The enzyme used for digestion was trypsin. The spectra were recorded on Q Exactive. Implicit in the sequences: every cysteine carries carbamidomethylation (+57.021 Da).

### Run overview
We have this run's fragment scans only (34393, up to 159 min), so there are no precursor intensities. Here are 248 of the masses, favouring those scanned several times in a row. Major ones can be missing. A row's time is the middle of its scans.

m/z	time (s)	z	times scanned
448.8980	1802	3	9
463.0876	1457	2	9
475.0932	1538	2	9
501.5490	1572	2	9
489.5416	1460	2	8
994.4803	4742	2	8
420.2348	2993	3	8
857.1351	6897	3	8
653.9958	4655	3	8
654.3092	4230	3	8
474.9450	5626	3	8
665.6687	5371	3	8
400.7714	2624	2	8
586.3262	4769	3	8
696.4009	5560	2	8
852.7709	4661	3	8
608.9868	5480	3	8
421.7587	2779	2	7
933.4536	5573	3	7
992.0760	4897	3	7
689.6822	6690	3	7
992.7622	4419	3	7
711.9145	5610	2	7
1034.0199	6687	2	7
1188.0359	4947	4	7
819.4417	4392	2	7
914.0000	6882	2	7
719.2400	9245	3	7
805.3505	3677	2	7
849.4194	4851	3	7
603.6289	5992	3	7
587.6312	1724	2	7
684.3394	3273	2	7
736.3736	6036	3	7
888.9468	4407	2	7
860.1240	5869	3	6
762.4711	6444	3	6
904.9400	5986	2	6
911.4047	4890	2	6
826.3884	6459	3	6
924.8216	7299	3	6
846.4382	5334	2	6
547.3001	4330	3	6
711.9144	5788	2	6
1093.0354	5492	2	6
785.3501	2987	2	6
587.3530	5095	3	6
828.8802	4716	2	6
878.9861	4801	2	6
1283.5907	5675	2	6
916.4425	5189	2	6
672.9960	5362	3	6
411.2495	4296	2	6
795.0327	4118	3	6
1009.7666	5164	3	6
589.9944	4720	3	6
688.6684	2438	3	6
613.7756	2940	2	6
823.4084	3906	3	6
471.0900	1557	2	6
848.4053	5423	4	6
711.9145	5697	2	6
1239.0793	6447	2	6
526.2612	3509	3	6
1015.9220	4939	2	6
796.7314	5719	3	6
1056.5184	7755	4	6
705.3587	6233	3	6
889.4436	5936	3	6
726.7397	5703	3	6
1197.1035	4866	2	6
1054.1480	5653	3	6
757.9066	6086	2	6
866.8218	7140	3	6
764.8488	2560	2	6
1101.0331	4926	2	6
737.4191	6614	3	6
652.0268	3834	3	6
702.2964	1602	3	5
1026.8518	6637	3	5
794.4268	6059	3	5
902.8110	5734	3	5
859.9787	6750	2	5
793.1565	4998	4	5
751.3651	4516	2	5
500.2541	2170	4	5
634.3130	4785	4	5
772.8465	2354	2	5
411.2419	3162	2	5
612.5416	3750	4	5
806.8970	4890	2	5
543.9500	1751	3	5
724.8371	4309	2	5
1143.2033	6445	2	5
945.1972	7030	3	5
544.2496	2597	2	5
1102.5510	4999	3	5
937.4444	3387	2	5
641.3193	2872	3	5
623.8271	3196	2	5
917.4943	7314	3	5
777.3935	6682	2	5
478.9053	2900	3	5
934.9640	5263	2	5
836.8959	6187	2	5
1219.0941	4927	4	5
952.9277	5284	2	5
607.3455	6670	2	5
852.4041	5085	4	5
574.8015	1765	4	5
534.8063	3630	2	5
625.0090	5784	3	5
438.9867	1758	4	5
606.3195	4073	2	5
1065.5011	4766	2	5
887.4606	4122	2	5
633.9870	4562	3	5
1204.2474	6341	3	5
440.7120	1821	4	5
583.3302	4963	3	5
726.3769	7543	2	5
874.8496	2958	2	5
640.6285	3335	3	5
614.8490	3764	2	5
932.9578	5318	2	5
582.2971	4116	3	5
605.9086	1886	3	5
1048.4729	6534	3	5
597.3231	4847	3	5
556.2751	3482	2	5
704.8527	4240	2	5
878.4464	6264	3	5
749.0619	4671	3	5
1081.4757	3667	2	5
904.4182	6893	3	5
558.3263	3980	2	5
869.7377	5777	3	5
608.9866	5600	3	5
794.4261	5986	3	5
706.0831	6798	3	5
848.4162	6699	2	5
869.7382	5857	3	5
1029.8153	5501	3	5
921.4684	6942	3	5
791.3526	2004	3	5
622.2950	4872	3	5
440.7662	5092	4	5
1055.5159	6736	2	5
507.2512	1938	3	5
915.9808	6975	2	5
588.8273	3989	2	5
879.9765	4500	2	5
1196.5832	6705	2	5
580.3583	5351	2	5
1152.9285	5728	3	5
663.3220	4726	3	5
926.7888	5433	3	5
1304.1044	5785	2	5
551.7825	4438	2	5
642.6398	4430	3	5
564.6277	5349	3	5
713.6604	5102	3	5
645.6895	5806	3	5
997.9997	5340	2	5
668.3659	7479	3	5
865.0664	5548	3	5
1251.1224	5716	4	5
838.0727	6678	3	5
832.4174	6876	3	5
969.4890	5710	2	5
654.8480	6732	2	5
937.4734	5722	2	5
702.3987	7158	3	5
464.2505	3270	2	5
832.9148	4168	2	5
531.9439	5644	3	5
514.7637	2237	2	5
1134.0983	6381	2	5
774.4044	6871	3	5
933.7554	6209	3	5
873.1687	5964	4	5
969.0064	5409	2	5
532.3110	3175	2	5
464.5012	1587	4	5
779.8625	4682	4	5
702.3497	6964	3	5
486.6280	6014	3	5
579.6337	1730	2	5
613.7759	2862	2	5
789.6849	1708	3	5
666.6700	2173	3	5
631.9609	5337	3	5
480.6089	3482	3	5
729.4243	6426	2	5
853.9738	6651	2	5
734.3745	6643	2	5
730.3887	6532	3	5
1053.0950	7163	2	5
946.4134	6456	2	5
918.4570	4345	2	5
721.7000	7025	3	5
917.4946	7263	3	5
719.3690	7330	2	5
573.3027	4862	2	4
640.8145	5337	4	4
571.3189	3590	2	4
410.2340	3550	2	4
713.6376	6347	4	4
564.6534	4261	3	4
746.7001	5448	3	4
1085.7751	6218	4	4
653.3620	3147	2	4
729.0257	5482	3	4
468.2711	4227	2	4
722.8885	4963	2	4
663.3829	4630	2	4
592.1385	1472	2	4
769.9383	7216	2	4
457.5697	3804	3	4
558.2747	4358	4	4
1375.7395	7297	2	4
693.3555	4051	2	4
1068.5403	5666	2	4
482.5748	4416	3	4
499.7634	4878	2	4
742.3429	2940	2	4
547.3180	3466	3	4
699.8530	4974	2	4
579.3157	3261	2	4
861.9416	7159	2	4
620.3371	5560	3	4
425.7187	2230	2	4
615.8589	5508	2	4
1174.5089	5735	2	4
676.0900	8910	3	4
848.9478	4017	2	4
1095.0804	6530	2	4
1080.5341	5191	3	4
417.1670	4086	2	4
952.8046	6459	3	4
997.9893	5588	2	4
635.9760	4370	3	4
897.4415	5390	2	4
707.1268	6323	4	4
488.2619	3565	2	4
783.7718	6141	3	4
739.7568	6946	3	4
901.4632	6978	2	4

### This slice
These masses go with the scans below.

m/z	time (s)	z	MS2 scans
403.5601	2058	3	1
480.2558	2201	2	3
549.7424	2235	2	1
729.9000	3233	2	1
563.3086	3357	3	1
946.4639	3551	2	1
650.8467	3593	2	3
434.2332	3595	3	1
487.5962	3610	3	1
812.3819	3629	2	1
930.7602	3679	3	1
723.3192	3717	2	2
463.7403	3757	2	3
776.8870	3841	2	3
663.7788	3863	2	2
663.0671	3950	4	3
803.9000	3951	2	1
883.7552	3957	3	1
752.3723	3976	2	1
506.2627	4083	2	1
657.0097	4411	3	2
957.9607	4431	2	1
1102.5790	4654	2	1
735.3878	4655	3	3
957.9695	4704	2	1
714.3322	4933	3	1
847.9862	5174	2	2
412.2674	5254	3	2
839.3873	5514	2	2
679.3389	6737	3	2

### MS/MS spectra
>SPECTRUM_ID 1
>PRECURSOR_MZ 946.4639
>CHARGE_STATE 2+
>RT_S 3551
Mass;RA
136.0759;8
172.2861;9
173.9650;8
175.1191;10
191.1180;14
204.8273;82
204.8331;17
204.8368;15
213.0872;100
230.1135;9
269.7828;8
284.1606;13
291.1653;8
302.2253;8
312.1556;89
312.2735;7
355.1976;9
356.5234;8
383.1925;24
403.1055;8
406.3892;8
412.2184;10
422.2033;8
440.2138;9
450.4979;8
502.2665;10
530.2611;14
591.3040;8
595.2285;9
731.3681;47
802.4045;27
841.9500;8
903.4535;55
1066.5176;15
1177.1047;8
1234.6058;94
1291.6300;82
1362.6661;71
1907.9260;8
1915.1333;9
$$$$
Ion assignments: 136.08 is immonium Y, 175.12 is y1, 191.12 is a2, 213.09 is int PD, 312.16 is int PDV, 383.19 is int APDV, 440.21 is int PDVAG, 502.27 is a5, 530.26 is b5, 731.37 is y7, 802.40 is y8, 903.45 is y9, 1066.52 is y10, 1234.61 is y12, 1291.63 is y13, 1362.67 is y14
First choice: FAPDVAGPAYTAPVGSSER (confidence 0.90)

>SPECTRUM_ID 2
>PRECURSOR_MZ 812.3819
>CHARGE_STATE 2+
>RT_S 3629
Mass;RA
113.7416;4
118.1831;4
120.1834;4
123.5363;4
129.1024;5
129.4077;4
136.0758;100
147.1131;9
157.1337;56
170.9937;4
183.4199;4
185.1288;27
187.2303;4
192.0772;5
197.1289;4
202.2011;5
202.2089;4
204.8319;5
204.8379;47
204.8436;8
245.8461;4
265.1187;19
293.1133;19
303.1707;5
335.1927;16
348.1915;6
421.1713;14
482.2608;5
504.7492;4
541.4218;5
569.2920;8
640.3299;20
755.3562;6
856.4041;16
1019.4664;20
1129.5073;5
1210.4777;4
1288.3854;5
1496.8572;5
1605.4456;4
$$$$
Ion assignments: 129.10 is y1-H2O, 136.08 is immonium Y, 147.11 is y1, 157.13 is a2, 185.13 is b2, 265.12 is int YT, 293.11 is int YE, 335.19 is y3, 348.19 is b3, 421.17 is int YEQ, 482.26 is y4, 569.29 is y5, 640.33 is y6, 755.36 is y7, 856.40 is y8, 1019.47 is y9, 1129.51 is y10-H2O
First choice: AIYEQYTDASFSTK (confidence 0.99)

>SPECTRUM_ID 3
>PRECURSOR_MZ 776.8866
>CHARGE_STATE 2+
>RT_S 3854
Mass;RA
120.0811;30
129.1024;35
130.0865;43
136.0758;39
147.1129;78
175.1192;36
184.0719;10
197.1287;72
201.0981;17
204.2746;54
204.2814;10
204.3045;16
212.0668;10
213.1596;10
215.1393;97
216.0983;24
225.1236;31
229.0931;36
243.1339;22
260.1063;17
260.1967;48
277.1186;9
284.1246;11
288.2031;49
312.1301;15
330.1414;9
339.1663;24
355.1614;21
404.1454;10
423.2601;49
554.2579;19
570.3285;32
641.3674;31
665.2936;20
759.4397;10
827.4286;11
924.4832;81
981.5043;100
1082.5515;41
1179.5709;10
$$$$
Ion assignments: 120.08 is immonium F, 129.10 is y1-H2O, 130.09 is y1-NH3, 136.08 is immonium Y, 147.11 is y1, 201.10 is int NN-CO, 215.14 is a2, 216.10 is int NT, 225.12 is b2-H2O, 229.09 is int NN, 243.13 is b2, 260.20 is y2, 284.12 is int PGE, 312.13 is int NNT-H2O, 330.14 is int NNT, 339.17 is b3-H2O, 355.16 is int PGEA, 423.26 is y3, 554.26 is b5-H2O, 570.33 is y4, 641.37 is y5, 665.29 is int PGEAFY, 827.43 is y7, 924.48 is y8, 981.50 is y9, 1082.55 is y10, 1179.57 is y11-NH3
First choice: ELNNTGPGEAFYIK (confidence 0.99)

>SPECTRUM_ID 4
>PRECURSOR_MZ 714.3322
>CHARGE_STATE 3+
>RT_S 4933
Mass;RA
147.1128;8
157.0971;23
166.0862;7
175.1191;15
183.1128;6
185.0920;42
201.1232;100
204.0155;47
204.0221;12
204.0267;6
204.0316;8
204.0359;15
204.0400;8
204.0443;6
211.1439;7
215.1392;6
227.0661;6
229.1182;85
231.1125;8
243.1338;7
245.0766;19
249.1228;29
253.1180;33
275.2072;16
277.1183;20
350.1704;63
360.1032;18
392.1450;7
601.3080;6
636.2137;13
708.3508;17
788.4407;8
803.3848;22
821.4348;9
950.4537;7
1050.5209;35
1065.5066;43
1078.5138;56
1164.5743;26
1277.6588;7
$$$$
Ion assignments: 147.11 is y1, 201.12 is a2, 229.12 is b2, 275.21 is y2, 360.10 is int DED, 392.15 is int FED, 708.35 is y5, 821.43 is y6, 1065.51 is y8, 1164.57 is y9, 1277.66 is y10
First choice: VEFEDEDLVDELCCIKK (confidence 0.99)

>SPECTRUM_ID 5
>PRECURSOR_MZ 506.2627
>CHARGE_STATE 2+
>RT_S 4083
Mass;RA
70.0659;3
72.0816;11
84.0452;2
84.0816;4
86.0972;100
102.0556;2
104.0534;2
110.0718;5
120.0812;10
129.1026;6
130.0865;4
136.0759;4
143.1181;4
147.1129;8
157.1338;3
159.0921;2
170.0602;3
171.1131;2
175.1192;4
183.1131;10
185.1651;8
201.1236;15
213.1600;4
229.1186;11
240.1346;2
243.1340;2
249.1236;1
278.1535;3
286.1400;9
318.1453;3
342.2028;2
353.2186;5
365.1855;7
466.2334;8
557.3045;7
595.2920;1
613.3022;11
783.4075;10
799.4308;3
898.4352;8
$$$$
Ion assignments: 84.08 is immonium K-NH3, 86.10 is immonium L/I, 104.05 is immonium M, 120.08 is immonium F, 129.10 is y1-H2O, 130.09 is y1-NH3, 143.12 is int GL-CO, 147.11 is y1, 171.11 is int GL, 201.12 is a2, 229.12 is b2, 249.12 is int FT, 278.15 is y2, 286.14 is b3, 365.19 is y3, 466.23 is y4, 595.29 is y5-H2O, 613.30 is y5, 783.41 is y7, 898.44 is y8
First choice: LDGLFTSMK (confidence 0.99)

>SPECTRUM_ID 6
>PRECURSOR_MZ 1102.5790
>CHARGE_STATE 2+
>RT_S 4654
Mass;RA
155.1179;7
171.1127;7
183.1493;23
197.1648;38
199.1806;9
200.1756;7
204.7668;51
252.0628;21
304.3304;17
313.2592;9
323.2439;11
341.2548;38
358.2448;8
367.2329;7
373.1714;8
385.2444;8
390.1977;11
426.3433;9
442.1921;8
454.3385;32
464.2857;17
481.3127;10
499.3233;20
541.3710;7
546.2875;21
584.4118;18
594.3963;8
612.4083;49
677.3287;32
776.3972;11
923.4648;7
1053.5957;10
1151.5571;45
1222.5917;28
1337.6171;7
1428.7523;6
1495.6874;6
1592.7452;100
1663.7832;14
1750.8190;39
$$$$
Ion assignments: 200.18 is a2, 313.26 is a3, 323.24 is b3-H2O, 341.25 is b3, 373.17 is y3-NH3, 385.24 is int IISA, 390.20 is y3, 426.34 is a4, 442.19 is int PSADA, 454.34 is b4, 541.37 is b5, 546.29 is y5, 584.41 is a6, 594.40 is b6-H2O, 612.41 is b6, 677.33 is y6, 776.40 is y7, 923.46 is y8, 1053.60 is b11, 1151.56 is y10, 1222.59 is y11, 1337.62 is y12, 1428.75 is b14, 1495.69 is y14, 1592.75 is y15, 1663.78 is y16, 1750.82 is y17
First choice: KVIISAPSADAPMFVMGVNEK (confidence 0.99)

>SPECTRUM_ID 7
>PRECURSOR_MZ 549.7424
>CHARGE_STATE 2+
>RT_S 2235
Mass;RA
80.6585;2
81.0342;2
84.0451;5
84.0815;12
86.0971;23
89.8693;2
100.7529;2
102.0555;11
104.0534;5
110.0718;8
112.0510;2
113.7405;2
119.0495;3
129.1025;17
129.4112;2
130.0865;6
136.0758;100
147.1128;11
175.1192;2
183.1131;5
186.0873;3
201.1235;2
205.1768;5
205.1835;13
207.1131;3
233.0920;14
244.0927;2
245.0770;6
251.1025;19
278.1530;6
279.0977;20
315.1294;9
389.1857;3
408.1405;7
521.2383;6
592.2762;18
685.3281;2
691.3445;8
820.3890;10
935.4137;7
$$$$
Ion assignments: 84.05 is immonium E-H2O, 84.08 is immonium K-NH3, 102.06 is immonium E, 104.05 is immonium M, 129.10 is y1-H2O, 130.09 is y1-NH3, 136.08 is immonium Y, 147.11 is y1, 186.09 is int AN, 244.09 is int NE, 245.08 is int DE, 251.10 is a2, 278.15 is y2, 279.10 is b2, 315.13 is int ANE, 389.19 is y3-H2O, 408.14 is b3, 521.24 is y4, 592.28 is y5, 691.34 is y6, 820.39 is y7, 935.41 is y8
First choice: YDEVANEMK (confidence 0.99)

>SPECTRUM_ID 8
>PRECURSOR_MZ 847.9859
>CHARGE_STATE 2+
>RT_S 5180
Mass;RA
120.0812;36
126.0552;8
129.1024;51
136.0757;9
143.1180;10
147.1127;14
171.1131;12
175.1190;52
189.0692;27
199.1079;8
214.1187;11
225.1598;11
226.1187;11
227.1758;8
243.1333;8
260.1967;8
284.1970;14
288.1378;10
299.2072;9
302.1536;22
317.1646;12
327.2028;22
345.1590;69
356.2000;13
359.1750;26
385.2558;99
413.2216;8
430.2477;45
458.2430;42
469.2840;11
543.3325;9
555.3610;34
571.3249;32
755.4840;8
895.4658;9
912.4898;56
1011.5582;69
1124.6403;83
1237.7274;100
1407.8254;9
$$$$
Ion assignments: 129.10 is a2, 143.12 is int GI-CO, 171.11 is int GI, 175.12 is y1, 189.07 is int MG, 214.12 is int VN, 227.18 is int II, 284.20 is int GII, 288.14 is b3, 302.15 is int MGI, 317.16 is a4, 327.20 is int IVN, 345.16 is b4, 385.26 is y3, 430.25 is a5, 458.24 is b5, 543.33 is a6, 555.36 is y5, 571.32 is b6, 895.47 is y8-NH3, 912.49 is y8, 1011.56 is b10, 1124.64 is y10, 1237.73 is y11, 1407.83 is y13
First choice: GVMGIIIVNNEGIPIR (confidence 0.98)

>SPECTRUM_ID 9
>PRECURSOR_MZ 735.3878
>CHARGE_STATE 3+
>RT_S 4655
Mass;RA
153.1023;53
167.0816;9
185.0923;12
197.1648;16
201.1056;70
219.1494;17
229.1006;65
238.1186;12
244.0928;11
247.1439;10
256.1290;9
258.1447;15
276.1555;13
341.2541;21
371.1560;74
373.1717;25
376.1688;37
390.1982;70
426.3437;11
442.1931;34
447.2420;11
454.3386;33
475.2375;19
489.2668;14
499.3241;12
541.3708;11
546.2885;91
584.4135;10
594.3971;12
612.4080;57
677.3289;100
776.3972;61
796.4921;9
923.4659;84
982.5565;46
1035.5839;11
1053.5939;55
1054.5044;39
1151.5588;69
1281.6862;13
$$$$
Same neutral mass as scan 6, in a different charge state and at about the same time. The peaks in common include scan 6's b6, b11, y3, y5, y6, y7, y8 and y10.
Ion assignments: 167.08 is int PS-H2O, 185.09 is int PS, 201.11 is int PM-CO, 219.15 is int FV-CO, 229.10 is int PM, 238.12 is int SAP-H2O, 244.09 is int NE, 247.14 is int FV, 256.13 is int SAP, 258.14 is y2-H2O, 276.16 is y2, 341.25 is b3, 371.16 is int PSAD, 373.17 is y3-NH3, 376.17 is int PMF, 390.20 is y3, 426.34 is a4, 442.19 is int PSADA, 454.34 is b4, 475.24 is int PMFV, 489.27 is y4, 541.37 is b5, 546.29 is y5, 584.41 is a6, 594.40 is b6-H2O, 612.41 is b6, 677.33 is y6, 776.40 is y7, 796.49 is b8, 923.47 is y8, 982.56 is b10, 1035.58 is b11-H2O, 1053.59 is b11, 1054.50 is y9, 1151.56 is y10, 1281.69 is b13
First choice: KVIISAPSADAPMFVMGVNEK (confidence 0.99)

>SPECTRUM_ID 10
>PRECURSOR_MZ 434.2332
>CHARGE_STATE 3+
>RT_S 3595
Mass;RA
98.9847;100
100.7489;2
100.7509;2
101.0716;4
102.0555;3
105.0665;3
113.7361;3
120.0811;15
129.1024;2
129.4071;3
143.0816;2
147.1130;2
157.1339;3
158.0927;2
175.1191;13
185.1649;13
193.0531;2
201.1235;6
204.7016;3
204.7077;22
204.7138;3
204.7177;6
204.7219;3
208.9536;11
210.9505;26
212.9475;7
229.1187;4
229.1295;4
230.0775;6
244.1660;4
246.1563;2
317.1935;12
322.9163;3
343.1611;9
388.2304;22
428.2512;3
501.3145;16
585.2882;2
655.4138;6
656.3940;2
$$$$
Ion assignments: 101.07 is immonium Q, 102.06 is immonium E, 158.09 is y1-NH3, 175.12 is y1, 201.12 is a2, 229.12 is b2, 229.13 is y2-NH3, 246.16 is y2, 317.19 is y3, 343.16 is b3, 388.23 is y4, 501.31 is y5, 585.29 is b5
First choice: IDNLESQLAAAR (confidence 0.99)

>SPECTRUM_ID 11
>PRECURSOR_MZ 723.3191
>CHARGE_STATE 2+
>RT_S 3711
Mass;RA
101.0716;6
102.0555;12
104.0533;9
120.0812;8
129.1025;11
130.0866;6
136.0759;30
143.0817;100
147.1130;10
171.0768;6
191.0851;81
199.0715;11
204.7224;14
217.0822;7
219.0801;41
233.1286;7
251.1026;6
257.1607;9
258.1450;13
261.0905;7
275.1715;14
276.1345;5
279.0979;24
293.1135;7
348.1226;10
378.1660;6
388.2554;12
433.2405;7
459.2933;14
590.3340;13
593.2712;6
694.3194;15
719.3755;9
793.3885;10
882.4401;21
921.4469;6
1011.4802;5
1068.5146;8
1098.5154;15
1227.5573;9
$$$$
Ion assignments: 101.07 is immonium Q, 102.06 is immonium E, 104.05 is immonium M, 129.10 is y1-H2O, 130.09 is y1-NH3, 136.08 is immonium Y, 147.11 is y1, 191.09 is a2, 199.07 is int ES-H2O, 217.08 is int ES, 219.08 is b2, 257.16 is y2-H2O, 258.15 is y2-NH3, 261.09 is int ME, 275.17 is y2, 293.11 is int EY, 348.12 is b3, 388.26 is y3, 459.29 is y4, 590.33 is y5, 719.38 is y6, 882.44 is y7, 1011.48 is y8, 1098.52 is y9, 1227.56 is y10
First choice: SMESEYEMALQK (confidence 0.99)
Likely also present: YDVFQVTCTQGK [z=2] - 279.10 is b2, 378.17 is b3, 433.24 is y4, 593.27 is y5, 694.32 is y6, 793.39 is y7, 921.45 is y8, 1068.51 is y9

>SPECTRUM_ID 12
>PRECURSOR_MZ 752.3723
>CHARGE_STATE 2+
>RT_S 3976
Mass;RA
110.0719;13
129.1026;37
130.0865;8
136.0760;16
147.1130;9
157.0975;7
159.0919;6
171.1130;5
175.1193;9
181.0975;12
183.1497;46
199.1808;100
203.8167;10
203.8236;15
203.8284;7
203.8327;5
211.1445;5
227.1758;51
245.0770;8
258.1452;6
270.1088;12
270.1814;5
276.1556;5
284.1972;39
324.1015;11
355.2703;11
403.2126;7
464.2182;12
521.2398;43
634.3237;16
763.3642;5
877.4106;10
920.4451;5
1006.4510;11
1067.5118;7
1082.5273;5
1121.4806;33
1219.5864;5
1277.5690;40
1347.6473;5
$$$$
Ion assignments: 129.10 is y1-H2O, 130.09 is y1-NH3, 147.11 is y1, 157.10 is int GV, 171.11 is int LG, 199.18 is a2, 227.18 is b2, 245.08 is int DE, 258.15 is y2-H2O, 270.18 is int LGV, 276.16 is y2, 284.20 is b3, 464.22 is y4, 521.24 is y5, 634.32 is y6, 763.36 is y7, 877.41 is y8, 1006.45 is y9, 1121.48 is y10, 1277.57 is y12
First choice: LLGVDENEIGGMEK (confidence 0.99)

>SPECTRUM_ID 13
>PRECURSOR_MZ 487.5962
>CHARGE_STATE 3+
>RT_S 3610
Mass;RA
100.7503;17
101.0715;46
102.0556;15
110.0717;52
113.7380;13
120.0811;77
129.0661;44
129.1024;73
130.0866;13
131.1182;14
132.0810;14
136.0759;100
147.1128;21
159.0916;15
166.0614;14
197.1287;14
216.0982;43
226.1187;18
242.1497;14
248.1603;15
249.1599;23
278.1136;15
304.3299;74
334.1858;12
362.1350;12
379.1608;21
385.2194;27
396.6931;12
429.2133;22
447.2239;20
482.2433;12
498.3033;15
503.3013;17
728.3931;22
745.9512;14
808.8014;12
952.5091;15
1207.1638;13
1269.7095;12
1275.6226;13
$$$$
Ion assignments: 101.07 is immonium Q, 102.06 is immonium E, 110.07 is immonium H, 129.10 is y1-H2O, 130.09 is y1-NH3, 136.08 is immonium Y, 147.11 is y1, 216.10 is b2, 248.16 is y2, 362.14 is b3-NH3, 379.16 is b3, 385.22 is y3, 498.30 is y4, 728.39 is y6, 952.51 is y8-NH3
First choice: TNYIQLTELHTK (confidence 0.99)

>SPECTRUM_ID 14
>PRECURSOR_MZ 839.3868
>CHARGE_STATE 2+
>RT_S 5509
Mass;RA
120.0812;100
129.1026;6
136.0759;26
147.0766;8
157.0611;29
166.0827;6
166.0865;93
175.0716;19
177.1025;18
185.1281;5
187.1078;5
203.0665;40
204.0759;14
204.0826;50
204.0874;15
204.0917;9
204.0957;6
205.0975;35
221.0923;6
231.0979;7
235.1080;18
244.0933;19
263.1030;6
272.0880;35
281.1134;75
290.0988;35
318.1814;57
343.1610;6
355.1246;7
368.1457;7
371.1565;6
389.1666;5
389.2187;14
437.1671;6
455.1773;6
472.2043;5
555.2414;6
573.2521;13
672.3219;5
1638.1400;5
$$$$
Ion assignments: 120.08 is immonium F, 136.08 is immonium Y, 147.08 is int SS-CO, 157.06 is int SS-H2O, 166.09 is y1, 175.07 is int SS, 177.10 is a2, 185.13 is int LA, 187.11 is int VS, 203.07 is int SD, 205.10 is b2, 231.10 is int TE, 235.11 is int AY, 244.09 is int DQ, 263.10 is y2-H2O, 272.09 is int SSD-H2O, 281.11 is y2, 290.10 is int SSD, 318.18 is b3, 343.16 is int DQV, 368.15 is y3, 389.17 is int VSSD, 389.22 is b4, 437.17 is y4-H2O, 455.18 is y4, 472.20 is int EDQV
First choice: GFLAYTEDQVVSSDF (confidence 0.99)

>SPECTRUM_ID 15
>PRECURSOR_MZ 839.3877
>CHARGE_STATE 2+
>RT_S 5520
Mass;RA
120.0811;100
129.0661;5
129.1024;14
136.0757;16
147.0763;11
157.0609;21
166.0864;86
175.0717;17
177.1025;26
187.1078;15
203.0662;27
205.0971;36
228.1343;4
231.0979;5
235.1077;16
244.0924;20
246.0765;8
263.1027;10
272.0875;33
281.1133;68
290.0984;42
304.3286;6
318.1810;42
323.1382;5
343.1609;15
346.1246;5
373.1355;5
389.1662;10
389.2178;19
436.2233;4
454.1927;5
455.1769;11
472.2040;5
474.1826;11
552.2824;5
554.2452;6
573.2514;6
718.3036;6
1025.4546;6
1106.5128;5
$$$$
Same precursor as scan 14 and at about the same time. Shared peaks include scan 14's b2, b3, b4, y1, y2 and y4.
Ion assignments: 120.08 is immonium F, 136.08 is immonium Y, 147.08 is int SS-CO, 157.06 is int SS-H2O, 166.09 is y1, 175.07 is int SS, 177.10 is a2, 187.11 is int VS, 203.07 is int SD, 205.10 is b2, 228.13 is int QV, 231.10 is int TE, 235.11 is int AY, 244.09 is int DQ, 263.10 is y2-H2O, 272.09 is int SSD-H2O, 281.11 is y2, 290.10 is int SSD, 318.18 is b3, 343.16 is int DQV, 346.12 is int TED, 373.14 is int EDQ, 389.17 is int VSSD, 389.22 is b4, 455.18 is y4, 472.20 is int EDQV, 474.18 is int TEDQ, 552.28 is b5, 554.25 is y5, 1025.45 is b9, 1106.51 is b10-H2O
First choice: GFLAYTEDQVVSSDF (confidence 0.99)

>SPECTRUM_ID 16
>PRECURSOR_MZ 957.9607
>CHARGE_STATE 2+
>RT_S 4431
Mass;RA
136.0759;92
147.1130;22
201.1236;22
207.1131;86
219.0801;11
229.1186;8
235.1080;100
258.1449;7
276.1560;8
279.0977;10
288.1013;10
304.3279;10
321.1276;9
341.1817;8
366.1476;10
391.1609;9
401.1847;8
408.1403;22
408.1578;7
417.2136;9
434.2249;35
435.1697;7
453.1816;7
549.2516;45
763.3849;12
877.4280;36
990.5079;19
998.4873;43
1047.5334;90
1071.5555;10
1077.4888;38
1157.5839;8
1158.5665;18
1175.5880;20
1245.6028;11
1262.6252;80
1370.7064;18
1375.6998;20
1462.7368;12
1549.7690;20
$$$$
Ion assignments: 136.08 is immonium Y, 147.11 is y1, 201.12 is int SL, 207.11 is a2, 219.08 is int MS, 229.12 is int ID, 235.11 is b2, 258.14 is y2-H2O, 276.16 is y2, 366.15 is b3, 434.22 is y4, 435.17 is b4-H2O, 453.18 is b4, 549.25 is y5, 763.38 is y7, 877.43 is y8, 990.51 is y9, 1047.53 is y10, 1157.58 is y11-H2O, 1158.57 is y11-NH3, 1175.59 is y11, 1245.60 is y12-NH3, 1262.63 is y12, 1375.70 is y13, 1462.74 is y14, 1549.77 is y15
First choice: AYMSSLSQGLNTIDSAEK (confidence 0.99)

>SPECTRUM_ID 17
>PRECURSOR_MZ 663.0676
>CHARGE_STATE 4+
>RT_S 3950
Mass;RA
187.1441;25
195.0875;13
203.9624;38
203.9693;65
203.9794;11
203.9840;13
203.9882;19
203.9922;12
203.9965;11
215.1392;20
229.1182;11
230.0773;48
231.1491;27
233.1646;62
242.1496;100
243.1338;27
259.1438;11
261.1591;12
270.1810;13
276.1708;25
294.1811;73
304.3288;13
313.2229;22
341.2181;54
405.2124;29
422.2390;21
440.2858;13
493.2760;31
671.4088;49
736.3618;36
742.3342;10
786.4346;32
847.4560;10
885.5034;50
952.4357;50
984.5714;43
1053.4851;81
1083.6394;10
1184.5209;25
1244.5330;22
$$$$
Ion assignments: 259.14 is b2-NH3, 276.17 is b2, 294.18 is y2, 405.21 is y3-NH3, 422.24 is y3, 493.28 is y4, 736.36 is y6, 847.46 is b7, 952.44 is y8, 1053.49 is y9, 1184.52 is y10
First choice: KFIEETVHGMVGHMTSENEAQFK (confidence 0.90)

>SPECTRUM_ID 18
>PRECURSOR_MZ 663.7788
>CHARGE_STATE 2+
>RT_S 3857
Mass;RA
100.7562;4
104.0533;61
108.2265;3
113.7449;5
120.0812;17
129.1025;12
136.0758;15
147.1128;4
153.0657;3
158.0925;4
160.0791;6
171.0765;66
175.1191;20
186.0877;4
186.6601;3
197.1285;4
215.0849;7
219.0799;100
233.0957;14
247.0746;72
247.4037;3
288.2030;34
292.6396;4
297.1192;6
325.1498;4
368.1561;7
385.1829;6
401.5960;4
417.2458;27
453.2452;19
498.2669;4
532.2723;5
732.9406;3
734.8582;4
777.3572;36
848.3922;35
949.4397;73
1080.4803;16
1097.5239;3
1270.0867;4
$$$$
Ion assignments: 104.05 is immonium M, 158.09 is y1-NH3, 175.12 is y1, 186.09 is int AN, 215.08 is int MT-H2O, 219.08 is a2, 233.10 is int MT, 247.07 is b2, 288.20 is y2, 417.25 is y3, 532.27 is y4, 777.36 is y6, 848.39 is y7, 949.44 is y8, 1080.48 is y9
First choice: DMMTANMDELR (confidence 0.99)

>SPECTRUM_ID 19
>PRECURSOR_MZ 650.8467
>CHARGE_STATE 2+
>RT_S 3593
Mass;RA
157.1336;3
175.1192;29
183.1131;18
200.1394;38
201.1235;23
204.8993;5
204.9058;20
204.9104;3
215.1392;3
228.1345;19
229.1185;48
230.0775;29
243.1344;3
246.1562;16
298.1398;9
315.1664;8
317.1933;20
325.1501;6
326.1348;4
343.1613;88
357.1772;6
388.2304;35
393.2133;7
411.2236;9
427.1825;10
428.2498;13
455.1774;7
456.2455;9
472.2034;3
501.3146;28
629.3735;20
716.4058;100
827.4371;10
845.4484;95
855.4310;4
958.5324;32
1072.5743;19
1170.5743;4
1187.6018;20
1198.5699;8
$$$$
The same neutral mass as scan 10, at another charge and at about the same time. The peaks in common include scan 10's b2, b3, y1, y2, y3, y4 and y5.
Ion assignments: 175.12 is y1, 200.14 is int NL-CO, 201.12 is a2, 215.14 is int LE-CO, 228.13 is int NL, 229.12 is b2, 230.08 is int DN, 243.13 is int LE, 246.16 is y2, 315.17 is a3, 317.19 is y3, 325.15 is b3-H2O, 326.13 is b3-NH3, 343.16 is b3, 357.18 is int NLE, 388.23 is y4, 428.25 is a4, 456.25 is b4, 472.20 is int DNLE, 501.31 is y5, 629.37 is y6, 716.41 is y7, 827.44 is y8-H2O, 845.45 is y8, 958.53 is y9, 1072.57 is y10, 1170.57 is y11-NH3, 1187.60 is y11
First choice: IDNLESQLAAAR (confidence 0.99)

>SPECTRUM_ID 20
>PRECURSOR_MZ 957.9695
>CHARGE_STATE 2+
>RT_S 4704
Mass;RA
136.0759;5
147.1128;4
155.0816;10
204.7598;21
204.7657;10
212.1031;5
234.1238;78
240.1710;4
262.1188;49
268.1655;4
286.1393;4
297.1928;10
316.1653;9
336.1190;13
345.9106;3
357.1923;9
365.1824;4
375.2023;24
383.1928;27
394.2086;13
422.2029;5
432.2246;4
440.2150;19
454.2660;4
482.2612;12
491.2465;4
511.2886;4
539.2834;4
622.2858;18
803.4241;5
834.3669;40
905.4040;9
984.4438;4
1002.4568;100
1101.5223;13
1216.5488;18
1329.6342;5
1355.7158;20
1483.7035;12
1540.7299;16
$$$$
Ion assignments: 147.11 is y1, 155.08 is int GP, 212.10 is int GPG, 234.12 is a2, 262.12 is b2, 268.17 is int IGP, 286.14 is int GLD, 357.19 is b3-H2O, 375.20 is b3, 383.19 is int PGLD, 432.22 is b4, 482.26 is int PGLDV, 491.25 is y5, 622.29 is y6, 834.37 is y8, 905.40 is y9, 984.44 is y10-H2O, 1002.46 is y10, 1101.52 is y11, 1216.55 is y12, 1329.63 is y13, 1483.70 is y15, 1540.73 is y16
First choice: NFIGPGLDVPAPDMGTGEK (confidence 0.99)

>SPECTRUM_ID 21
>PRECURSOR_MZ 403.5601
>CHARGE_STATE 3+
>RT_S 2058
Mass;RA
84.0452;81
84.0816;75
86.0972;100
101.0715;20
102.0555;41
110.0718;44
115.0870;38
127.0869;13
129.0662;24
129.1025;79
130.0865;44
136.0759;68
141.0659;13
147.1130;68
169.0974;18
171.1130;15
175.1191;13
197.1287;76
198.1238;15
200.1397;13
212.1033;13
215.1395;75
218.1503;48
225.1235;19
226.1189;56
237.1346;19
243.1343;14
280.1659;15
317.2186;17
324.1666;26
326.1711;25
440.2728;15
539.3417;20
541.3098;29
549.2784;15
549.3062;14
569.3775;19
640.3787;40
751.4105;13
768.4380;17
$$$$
Ion assignments: 84.05 is immonium E-H2O, 84.08 is immonium K-NH3, 86.10 is immonium L/I, 101.07 is immonium Q, 102.06 is a1, 110.07 is immonium H, 129.10 is y1-H2O, 130.09 is y1-NH3, 147.11 is y1, 171.11 is int VA, 198.12 is int PQ-CO, 200.14 is y2-H2O, 215.14 is a2, 218.15 is y2, 225.12 is b2-H2O, 226.12 is int PQ, 237.13 is int HV, 243.13 is b2, 317.22 is y3, 324.17 is int VSH, 326.17 is b3-H2O, 541.31 is y5, 549.28 is int PQVSH, 640.38 is y6, 751.41 is y7-NH3, 768.44 is y7
First choice: ELTPQVSHVAK (confidence 0.99)

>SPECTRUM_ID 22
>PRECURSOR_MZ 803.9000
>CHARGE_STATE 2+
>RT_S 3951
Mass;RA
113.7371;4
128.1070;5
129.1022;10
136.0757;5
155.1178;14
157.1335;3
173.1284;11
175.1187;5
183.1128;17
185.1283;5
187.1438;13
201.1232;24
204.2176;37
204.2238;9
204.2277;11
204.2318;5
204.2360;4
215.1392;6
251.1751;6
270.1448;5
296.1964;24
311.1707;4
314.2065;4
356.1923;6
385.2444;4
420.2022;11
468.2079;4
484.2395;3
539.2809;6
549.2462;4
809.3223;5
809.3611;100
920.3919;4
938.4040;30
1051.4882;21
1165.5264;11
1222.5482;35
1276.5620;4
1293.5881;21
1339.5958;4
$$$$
Ion assignments: 136.08 is immonium Y, 157.13 is int IA-CO, 173.13 is a2, 175.12 is y1, 183.11 is b2-H2O, 185.13 is int IA, 187.14 is int TI-CO, 201.12 is b2, 215.14 is int TI, 296.20 is b3-H2O, 314.21 is b3, 356.19 is int IAGN, 385.24 is b4, 420.20 is y3, 539.28 is b6-NH3, 549.25 is y4, 809.36 is y6, 920.39 is y7-H2O, 938.40 is y7, 1051.49 is y8, 1165.53 is y9, 1222.55 is y10, 1276.56 is y11-NH3, 1293.59 is y11
First choice: VTIAGNLEPYEMNR (confidence 0.99)

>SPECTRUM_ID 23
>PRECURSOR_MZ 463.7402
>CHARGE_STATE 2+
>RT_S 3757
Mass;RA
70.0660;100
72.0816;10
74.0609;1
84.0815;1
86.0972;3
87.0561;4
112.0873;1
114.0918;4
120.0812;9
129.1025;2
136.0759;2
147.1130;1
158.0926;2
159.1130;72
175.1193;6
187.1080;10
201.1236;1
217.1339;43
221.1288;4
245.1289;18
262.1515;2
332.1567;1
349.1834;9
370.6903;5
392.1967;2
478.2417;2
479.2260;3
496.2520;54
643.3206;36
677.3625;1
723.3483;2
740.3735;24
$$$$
Ion assignments: 70.07 is immonium P, 72.08 is immonium V, 112.09 is immonium R-NH3, 120.08 is immonium F, 158.09 is y1-NH3, 159.11 is a2, 175.12 is y1, 187.11 is b2, 217.13 is int PF-CO, 245.13 is int PF, 262.15 is y2, 332.16 is y3-NH3, 349.18 is y3, 370.69 is y6²⁺, 392.20 is int PFF, 478.24 is y4-H2O, 479.23 is y4-NH3, 496.25 is y4, 643.32 is y5, 723.35 is y6-NH3, 740.37 is y6
First choice: SVPFFSSR (confidence 0.99)

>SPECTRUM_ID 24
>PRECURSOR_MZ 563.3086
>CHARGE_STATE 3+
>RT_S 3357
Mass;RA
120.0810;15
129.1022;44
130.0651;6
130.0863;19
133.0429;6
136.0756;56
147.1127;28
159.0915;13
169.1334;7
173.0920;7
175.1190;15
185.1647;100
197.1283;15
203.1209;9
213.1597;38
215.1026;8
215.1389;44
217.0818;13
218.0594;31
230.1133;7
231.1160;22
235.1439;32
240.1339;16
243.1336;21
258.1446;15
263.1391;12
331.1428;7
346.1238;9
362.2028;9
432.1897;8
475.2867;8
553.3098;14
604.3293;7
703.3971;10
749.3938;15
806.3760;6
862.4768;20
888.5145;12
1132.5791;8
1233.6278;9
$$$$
Ion assignments: 129.10 is y1-H2O, 130.09 is y1-NH3, 147.11 is y1, 173.09 is y3-NH3²⁺, 185.16 is a2, 213.16 is b2, 258.14 is y2-NH3, 346.12 is int ETD, 362.20 is y3, 475.29 is y4, 604.33 is y5, 703.40 is y6, 888.51 is y8, 1132.58 is y10, 1233.63 is y11
First choice: IVIETDEGKVELSQK (confidence 0.99)

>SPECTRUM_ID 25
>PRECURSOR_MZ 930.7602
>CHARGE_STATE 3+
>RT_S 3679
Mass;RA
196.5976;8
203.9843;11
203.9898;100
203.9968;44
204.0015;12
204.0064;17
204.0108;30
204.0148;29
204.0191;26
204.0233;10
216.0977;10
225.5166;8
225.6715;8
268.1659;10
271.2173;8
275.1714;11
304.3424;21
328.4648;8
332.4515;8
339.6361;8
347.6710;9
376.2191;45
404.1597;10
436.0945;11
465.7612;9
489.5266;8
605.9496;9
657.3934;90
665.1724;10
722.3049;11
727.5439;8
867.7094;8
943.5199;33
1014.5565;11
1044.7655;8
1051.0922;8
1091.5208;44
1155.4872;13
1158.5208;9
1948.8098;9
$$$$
Ion assignments: 268.17 is b3-H2O, 275.17 is y2, 376.22 is y3, 404.16 is int TAAC, 436.09 is int CCD, 657.39 is y6, 943.52 is y9, 1014.56 is y10
First choice: VSVPSHMWTAACCDSSAASQPAITQK (confidence 0.60)

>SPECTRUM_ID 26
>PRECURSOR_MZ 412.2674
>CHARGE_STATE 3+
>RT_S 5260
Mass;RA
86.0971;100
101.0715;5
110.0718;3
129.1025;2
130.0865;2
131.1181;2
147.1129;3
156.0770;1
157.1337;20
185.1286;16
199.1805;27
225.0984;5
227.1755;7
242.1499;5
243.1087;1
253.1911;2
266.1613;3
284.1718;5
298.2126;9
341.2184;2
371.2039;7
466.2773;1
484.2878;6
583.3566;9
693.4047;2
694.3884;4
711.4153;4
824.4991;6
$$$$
Ion assignments: 86.10 is immonium L/I, 101.07 is immonium Q, 110.07 is immonium H, 129.10 is y1-H2O, 130.09 is y1-NH3, 147.11 is y1, 157.13 is int IA-CO, 185.13 is int IA, 199.18 is a2, 225.10 is int SH, 227.18 is b2, 242.15 is int LQ, 266.16 is y2-H2O, 284.17 is y2, 298.21 is b3, 341.22 is int LQV, 371.20 is y3, 466.28 is y4-H2O, 484.29 is y4, 583.36 is y5, 693.40 is y6-H2O, 694.39 is y6-NH3, 711.42 is y6, 824.50 is y7
First choice: LIALLQVLSHK (confidence 0.99)

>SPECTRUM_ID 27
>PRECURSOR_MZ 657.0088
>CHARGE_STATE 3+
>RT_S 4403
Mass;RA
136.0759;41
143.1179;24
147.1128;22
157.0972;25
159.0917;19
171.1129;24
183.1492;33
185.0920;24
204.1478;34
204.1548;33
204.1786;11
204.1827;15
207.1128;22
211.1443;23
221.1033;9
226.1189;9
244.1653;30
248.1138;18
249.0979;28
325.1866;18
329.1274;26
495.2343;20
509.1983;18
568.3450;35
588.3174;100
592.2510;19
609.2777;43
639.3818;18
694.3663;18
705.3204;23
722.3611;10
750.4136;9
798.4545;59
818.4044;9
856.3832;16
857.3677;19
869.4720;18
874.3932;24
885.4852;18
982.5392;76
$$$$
Ion assignments: 147.11 is y1, 159.09 is immonium W, 248.11 is b2-H2O, 249.10 is b2-NH3, 325.19 is int NIP, 329.13 is int PAC, 495.23 is int PPWN, 588.32 is y5, 609.28 is int PPWNN, 722.36 is int PPWNNI, 798.45 is y7, 856.38 is b7-H2O, 857.37 is b7-NH3, 874.39 is b7, 885.49 is y8, 982.54 is y9
First choice: QHPPWNNIPSPLPACIK (confidence 0.90)

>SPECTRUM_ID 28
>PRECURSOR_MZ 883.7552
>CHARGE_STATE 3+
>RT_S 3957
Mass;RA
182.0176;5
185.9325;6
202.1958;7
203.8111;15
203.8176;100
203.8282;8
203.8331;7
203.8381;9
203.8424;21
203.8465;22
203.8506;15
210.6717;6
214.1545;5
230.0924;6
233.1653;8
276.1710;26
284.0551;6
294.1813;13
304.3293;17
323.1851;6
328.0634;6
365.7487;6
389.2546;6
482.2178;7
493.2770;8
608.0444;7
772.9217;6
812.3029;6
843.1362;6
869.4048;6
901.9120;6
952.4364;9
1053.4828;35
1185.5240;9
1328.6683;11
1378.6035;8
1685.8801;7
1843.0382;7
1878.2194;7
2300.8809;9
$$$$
The same neutral mass as scan 17, in a different charge state and at about the same time. Recurring here: that scan's b2, y2, y4, y8 and y9.
Ion assignments: 276.17 is b2, 294.18 is y2, 389.25 is b3, 493.28 is y4, 952.44 is y8, 1053.48 is y9, 1328.67 is b12, 1378.60 is y12
First choice: KFIEETVHGMVGHMTSENEAQFK (confidence 0.90)

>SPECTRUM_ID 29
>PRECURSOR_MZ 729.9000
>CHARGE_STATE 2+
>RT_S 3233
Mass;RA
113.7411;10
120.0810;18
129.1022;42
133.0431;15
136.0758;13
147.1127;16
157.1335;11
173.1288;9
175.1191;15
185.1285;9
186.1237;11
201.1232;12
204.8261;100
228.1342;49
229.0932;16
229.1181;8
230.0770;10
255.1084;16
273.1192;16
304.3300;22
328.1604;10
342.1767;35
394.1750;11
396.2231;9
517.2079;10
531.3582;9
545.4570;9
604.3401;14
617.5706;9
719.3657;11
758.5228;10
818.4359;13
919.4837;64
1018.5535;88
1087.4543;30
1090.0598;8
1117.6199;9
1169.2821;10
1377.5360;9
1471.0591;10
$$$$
Ion assignments: 175.12 is y1, 228.13 is b2, 328.16 is int NNV, 342.18 is b3, 604.34 is y5, 719.37 is y6, 818.44 is y7, 919.48 is y8, 1018.55 is y9, 1117.62 is y10
First choice: LNNVVTVDQTISR (confidence 0.99)

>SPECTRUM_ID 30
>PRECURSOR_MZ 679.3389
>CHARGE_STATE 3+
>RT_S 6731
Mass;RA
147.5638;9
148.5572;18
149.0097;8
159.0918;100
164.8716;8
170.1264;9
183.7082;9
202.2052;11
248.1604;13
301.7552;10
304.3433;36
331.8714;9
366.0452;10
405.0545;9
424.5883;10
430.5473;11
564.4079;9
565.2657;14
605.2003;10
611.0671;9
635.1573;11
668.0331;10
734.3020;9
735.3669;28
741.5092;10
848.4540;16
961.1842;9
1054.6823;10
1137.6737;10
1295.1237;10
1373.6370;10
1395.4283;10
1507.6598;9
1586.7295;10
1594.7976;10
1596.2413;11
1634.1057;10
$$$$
Ion assignments: 159.09 is immonium W, 248.16 is y2, 565.27 is y5, 735.37 is y7, 848.45 is y8
First choice: SSEQGADTIIWLAVADMTK (confidence 0.60)

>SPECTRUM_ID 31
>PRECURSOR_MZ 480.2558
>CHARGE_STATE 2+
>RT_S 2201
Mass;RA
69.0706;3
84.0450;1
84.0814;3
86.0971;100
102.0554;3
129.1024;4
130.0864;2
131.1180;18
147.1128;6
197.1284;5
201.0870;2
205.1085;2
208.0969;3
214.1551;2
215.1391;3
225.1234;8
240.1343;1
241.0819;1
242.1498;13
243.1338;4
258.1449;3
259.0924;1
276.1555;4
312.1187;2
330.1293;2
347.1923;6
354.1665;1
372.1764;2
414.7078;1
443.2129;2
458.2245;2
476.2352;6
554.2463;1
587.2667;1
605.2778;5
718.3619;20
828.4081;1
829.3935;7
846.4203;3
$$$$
Ion assignments: 84.05 is immonium E-H2O, 84.08 is immonium K-NH3, 86.10 is immonium L/I, 102.06 is immonium E, 129.10 is y1-H2O, 130.09 is y1-NH3, 147.11 is y1, 201.09 is int EA, 214.16 is a2, 215.14 is int LE-CO, 225.12 is b2-NH3, 241.08 is int EE-H2O, 242.15 is b2, 243.13 is int LE, 258.14 is y2-H2O, 259.09 is int EE, 276.16 is y2, 312.12 is int EEA-H2O, 330.13 is int EEA, 347.19 is y3, 354.17 is int LEE-H2O, 372.18 is int LEE, 414.71 is y7-H2O²⁺, 443.21 is int LEEA, 458.22 is y4-H2O, 476.24 is y4, 587.27 is y5-H2O, 605.28 is y5, 718.36 is y6, 828.41 is y7-H2O, 829.39 is y7-NH3, 846.42 is y7
First choice: IQLEEAEK (confidence 0.99)

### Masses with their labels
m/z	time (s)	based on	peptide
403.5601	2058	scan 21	ELTPQVSHVAK
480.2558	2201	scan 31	IQLEEAEK
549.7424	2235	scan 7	YDEVANEMK
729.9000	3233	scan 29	LNNVVTVDQTISR
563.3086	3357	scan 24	IVIETDEGKVELSQK
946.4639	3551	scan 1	FAPDVAGPAYTAPVGSSER
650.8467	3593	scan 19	IDNLESQLAAAR
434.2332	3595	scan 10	IDNLESQLAAAR
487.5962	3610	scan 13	TNYIQLTELHTK
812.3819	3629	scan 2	AIYEQYTDASFSTK
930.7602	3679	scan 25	VSVPSHMWTAACCDSSAASQPAITQK (uncertain)
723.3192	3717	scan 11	SMESEYEMALQK
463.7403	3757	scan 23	SVPFFSSR
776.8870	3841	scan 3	ELNNTGPGEAFYIK
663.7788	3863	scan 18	DMMTANMDELR
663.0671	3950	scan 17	KFIEETVHGMVGHMTSENEAQFK
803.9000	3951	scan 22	VTIAGNLEPYEMNR
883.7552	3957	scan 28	KFIEETVHGMVGHMTSENEAQFK
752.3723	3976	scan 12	LLGVDENEIGGMEK
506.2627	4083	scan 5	LDGLFTSMK
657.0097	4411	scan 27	QHPPWNNIPSPLPACIK
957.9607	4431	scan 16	AYMSSLSQGLNTIDSAEK
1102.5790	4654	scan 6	KVIISAPSADAPMFVMGVNEK
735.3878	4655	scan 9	KVIISAPSADAPMFVMGVNEK
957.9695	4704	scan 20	NFIGPGLDVPAPDMGTGEK
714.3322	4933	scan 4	VEFEDEDLVDELCCIKK
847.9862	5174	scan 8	GVMGIIIVNNEGIPIR
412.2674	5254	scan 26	LIALLQVLSHK
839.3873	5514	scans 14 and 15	GFLAYTEDQVVSSDF
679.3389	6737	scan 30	SSEQGADTIIWLAVADMTK (uncertain)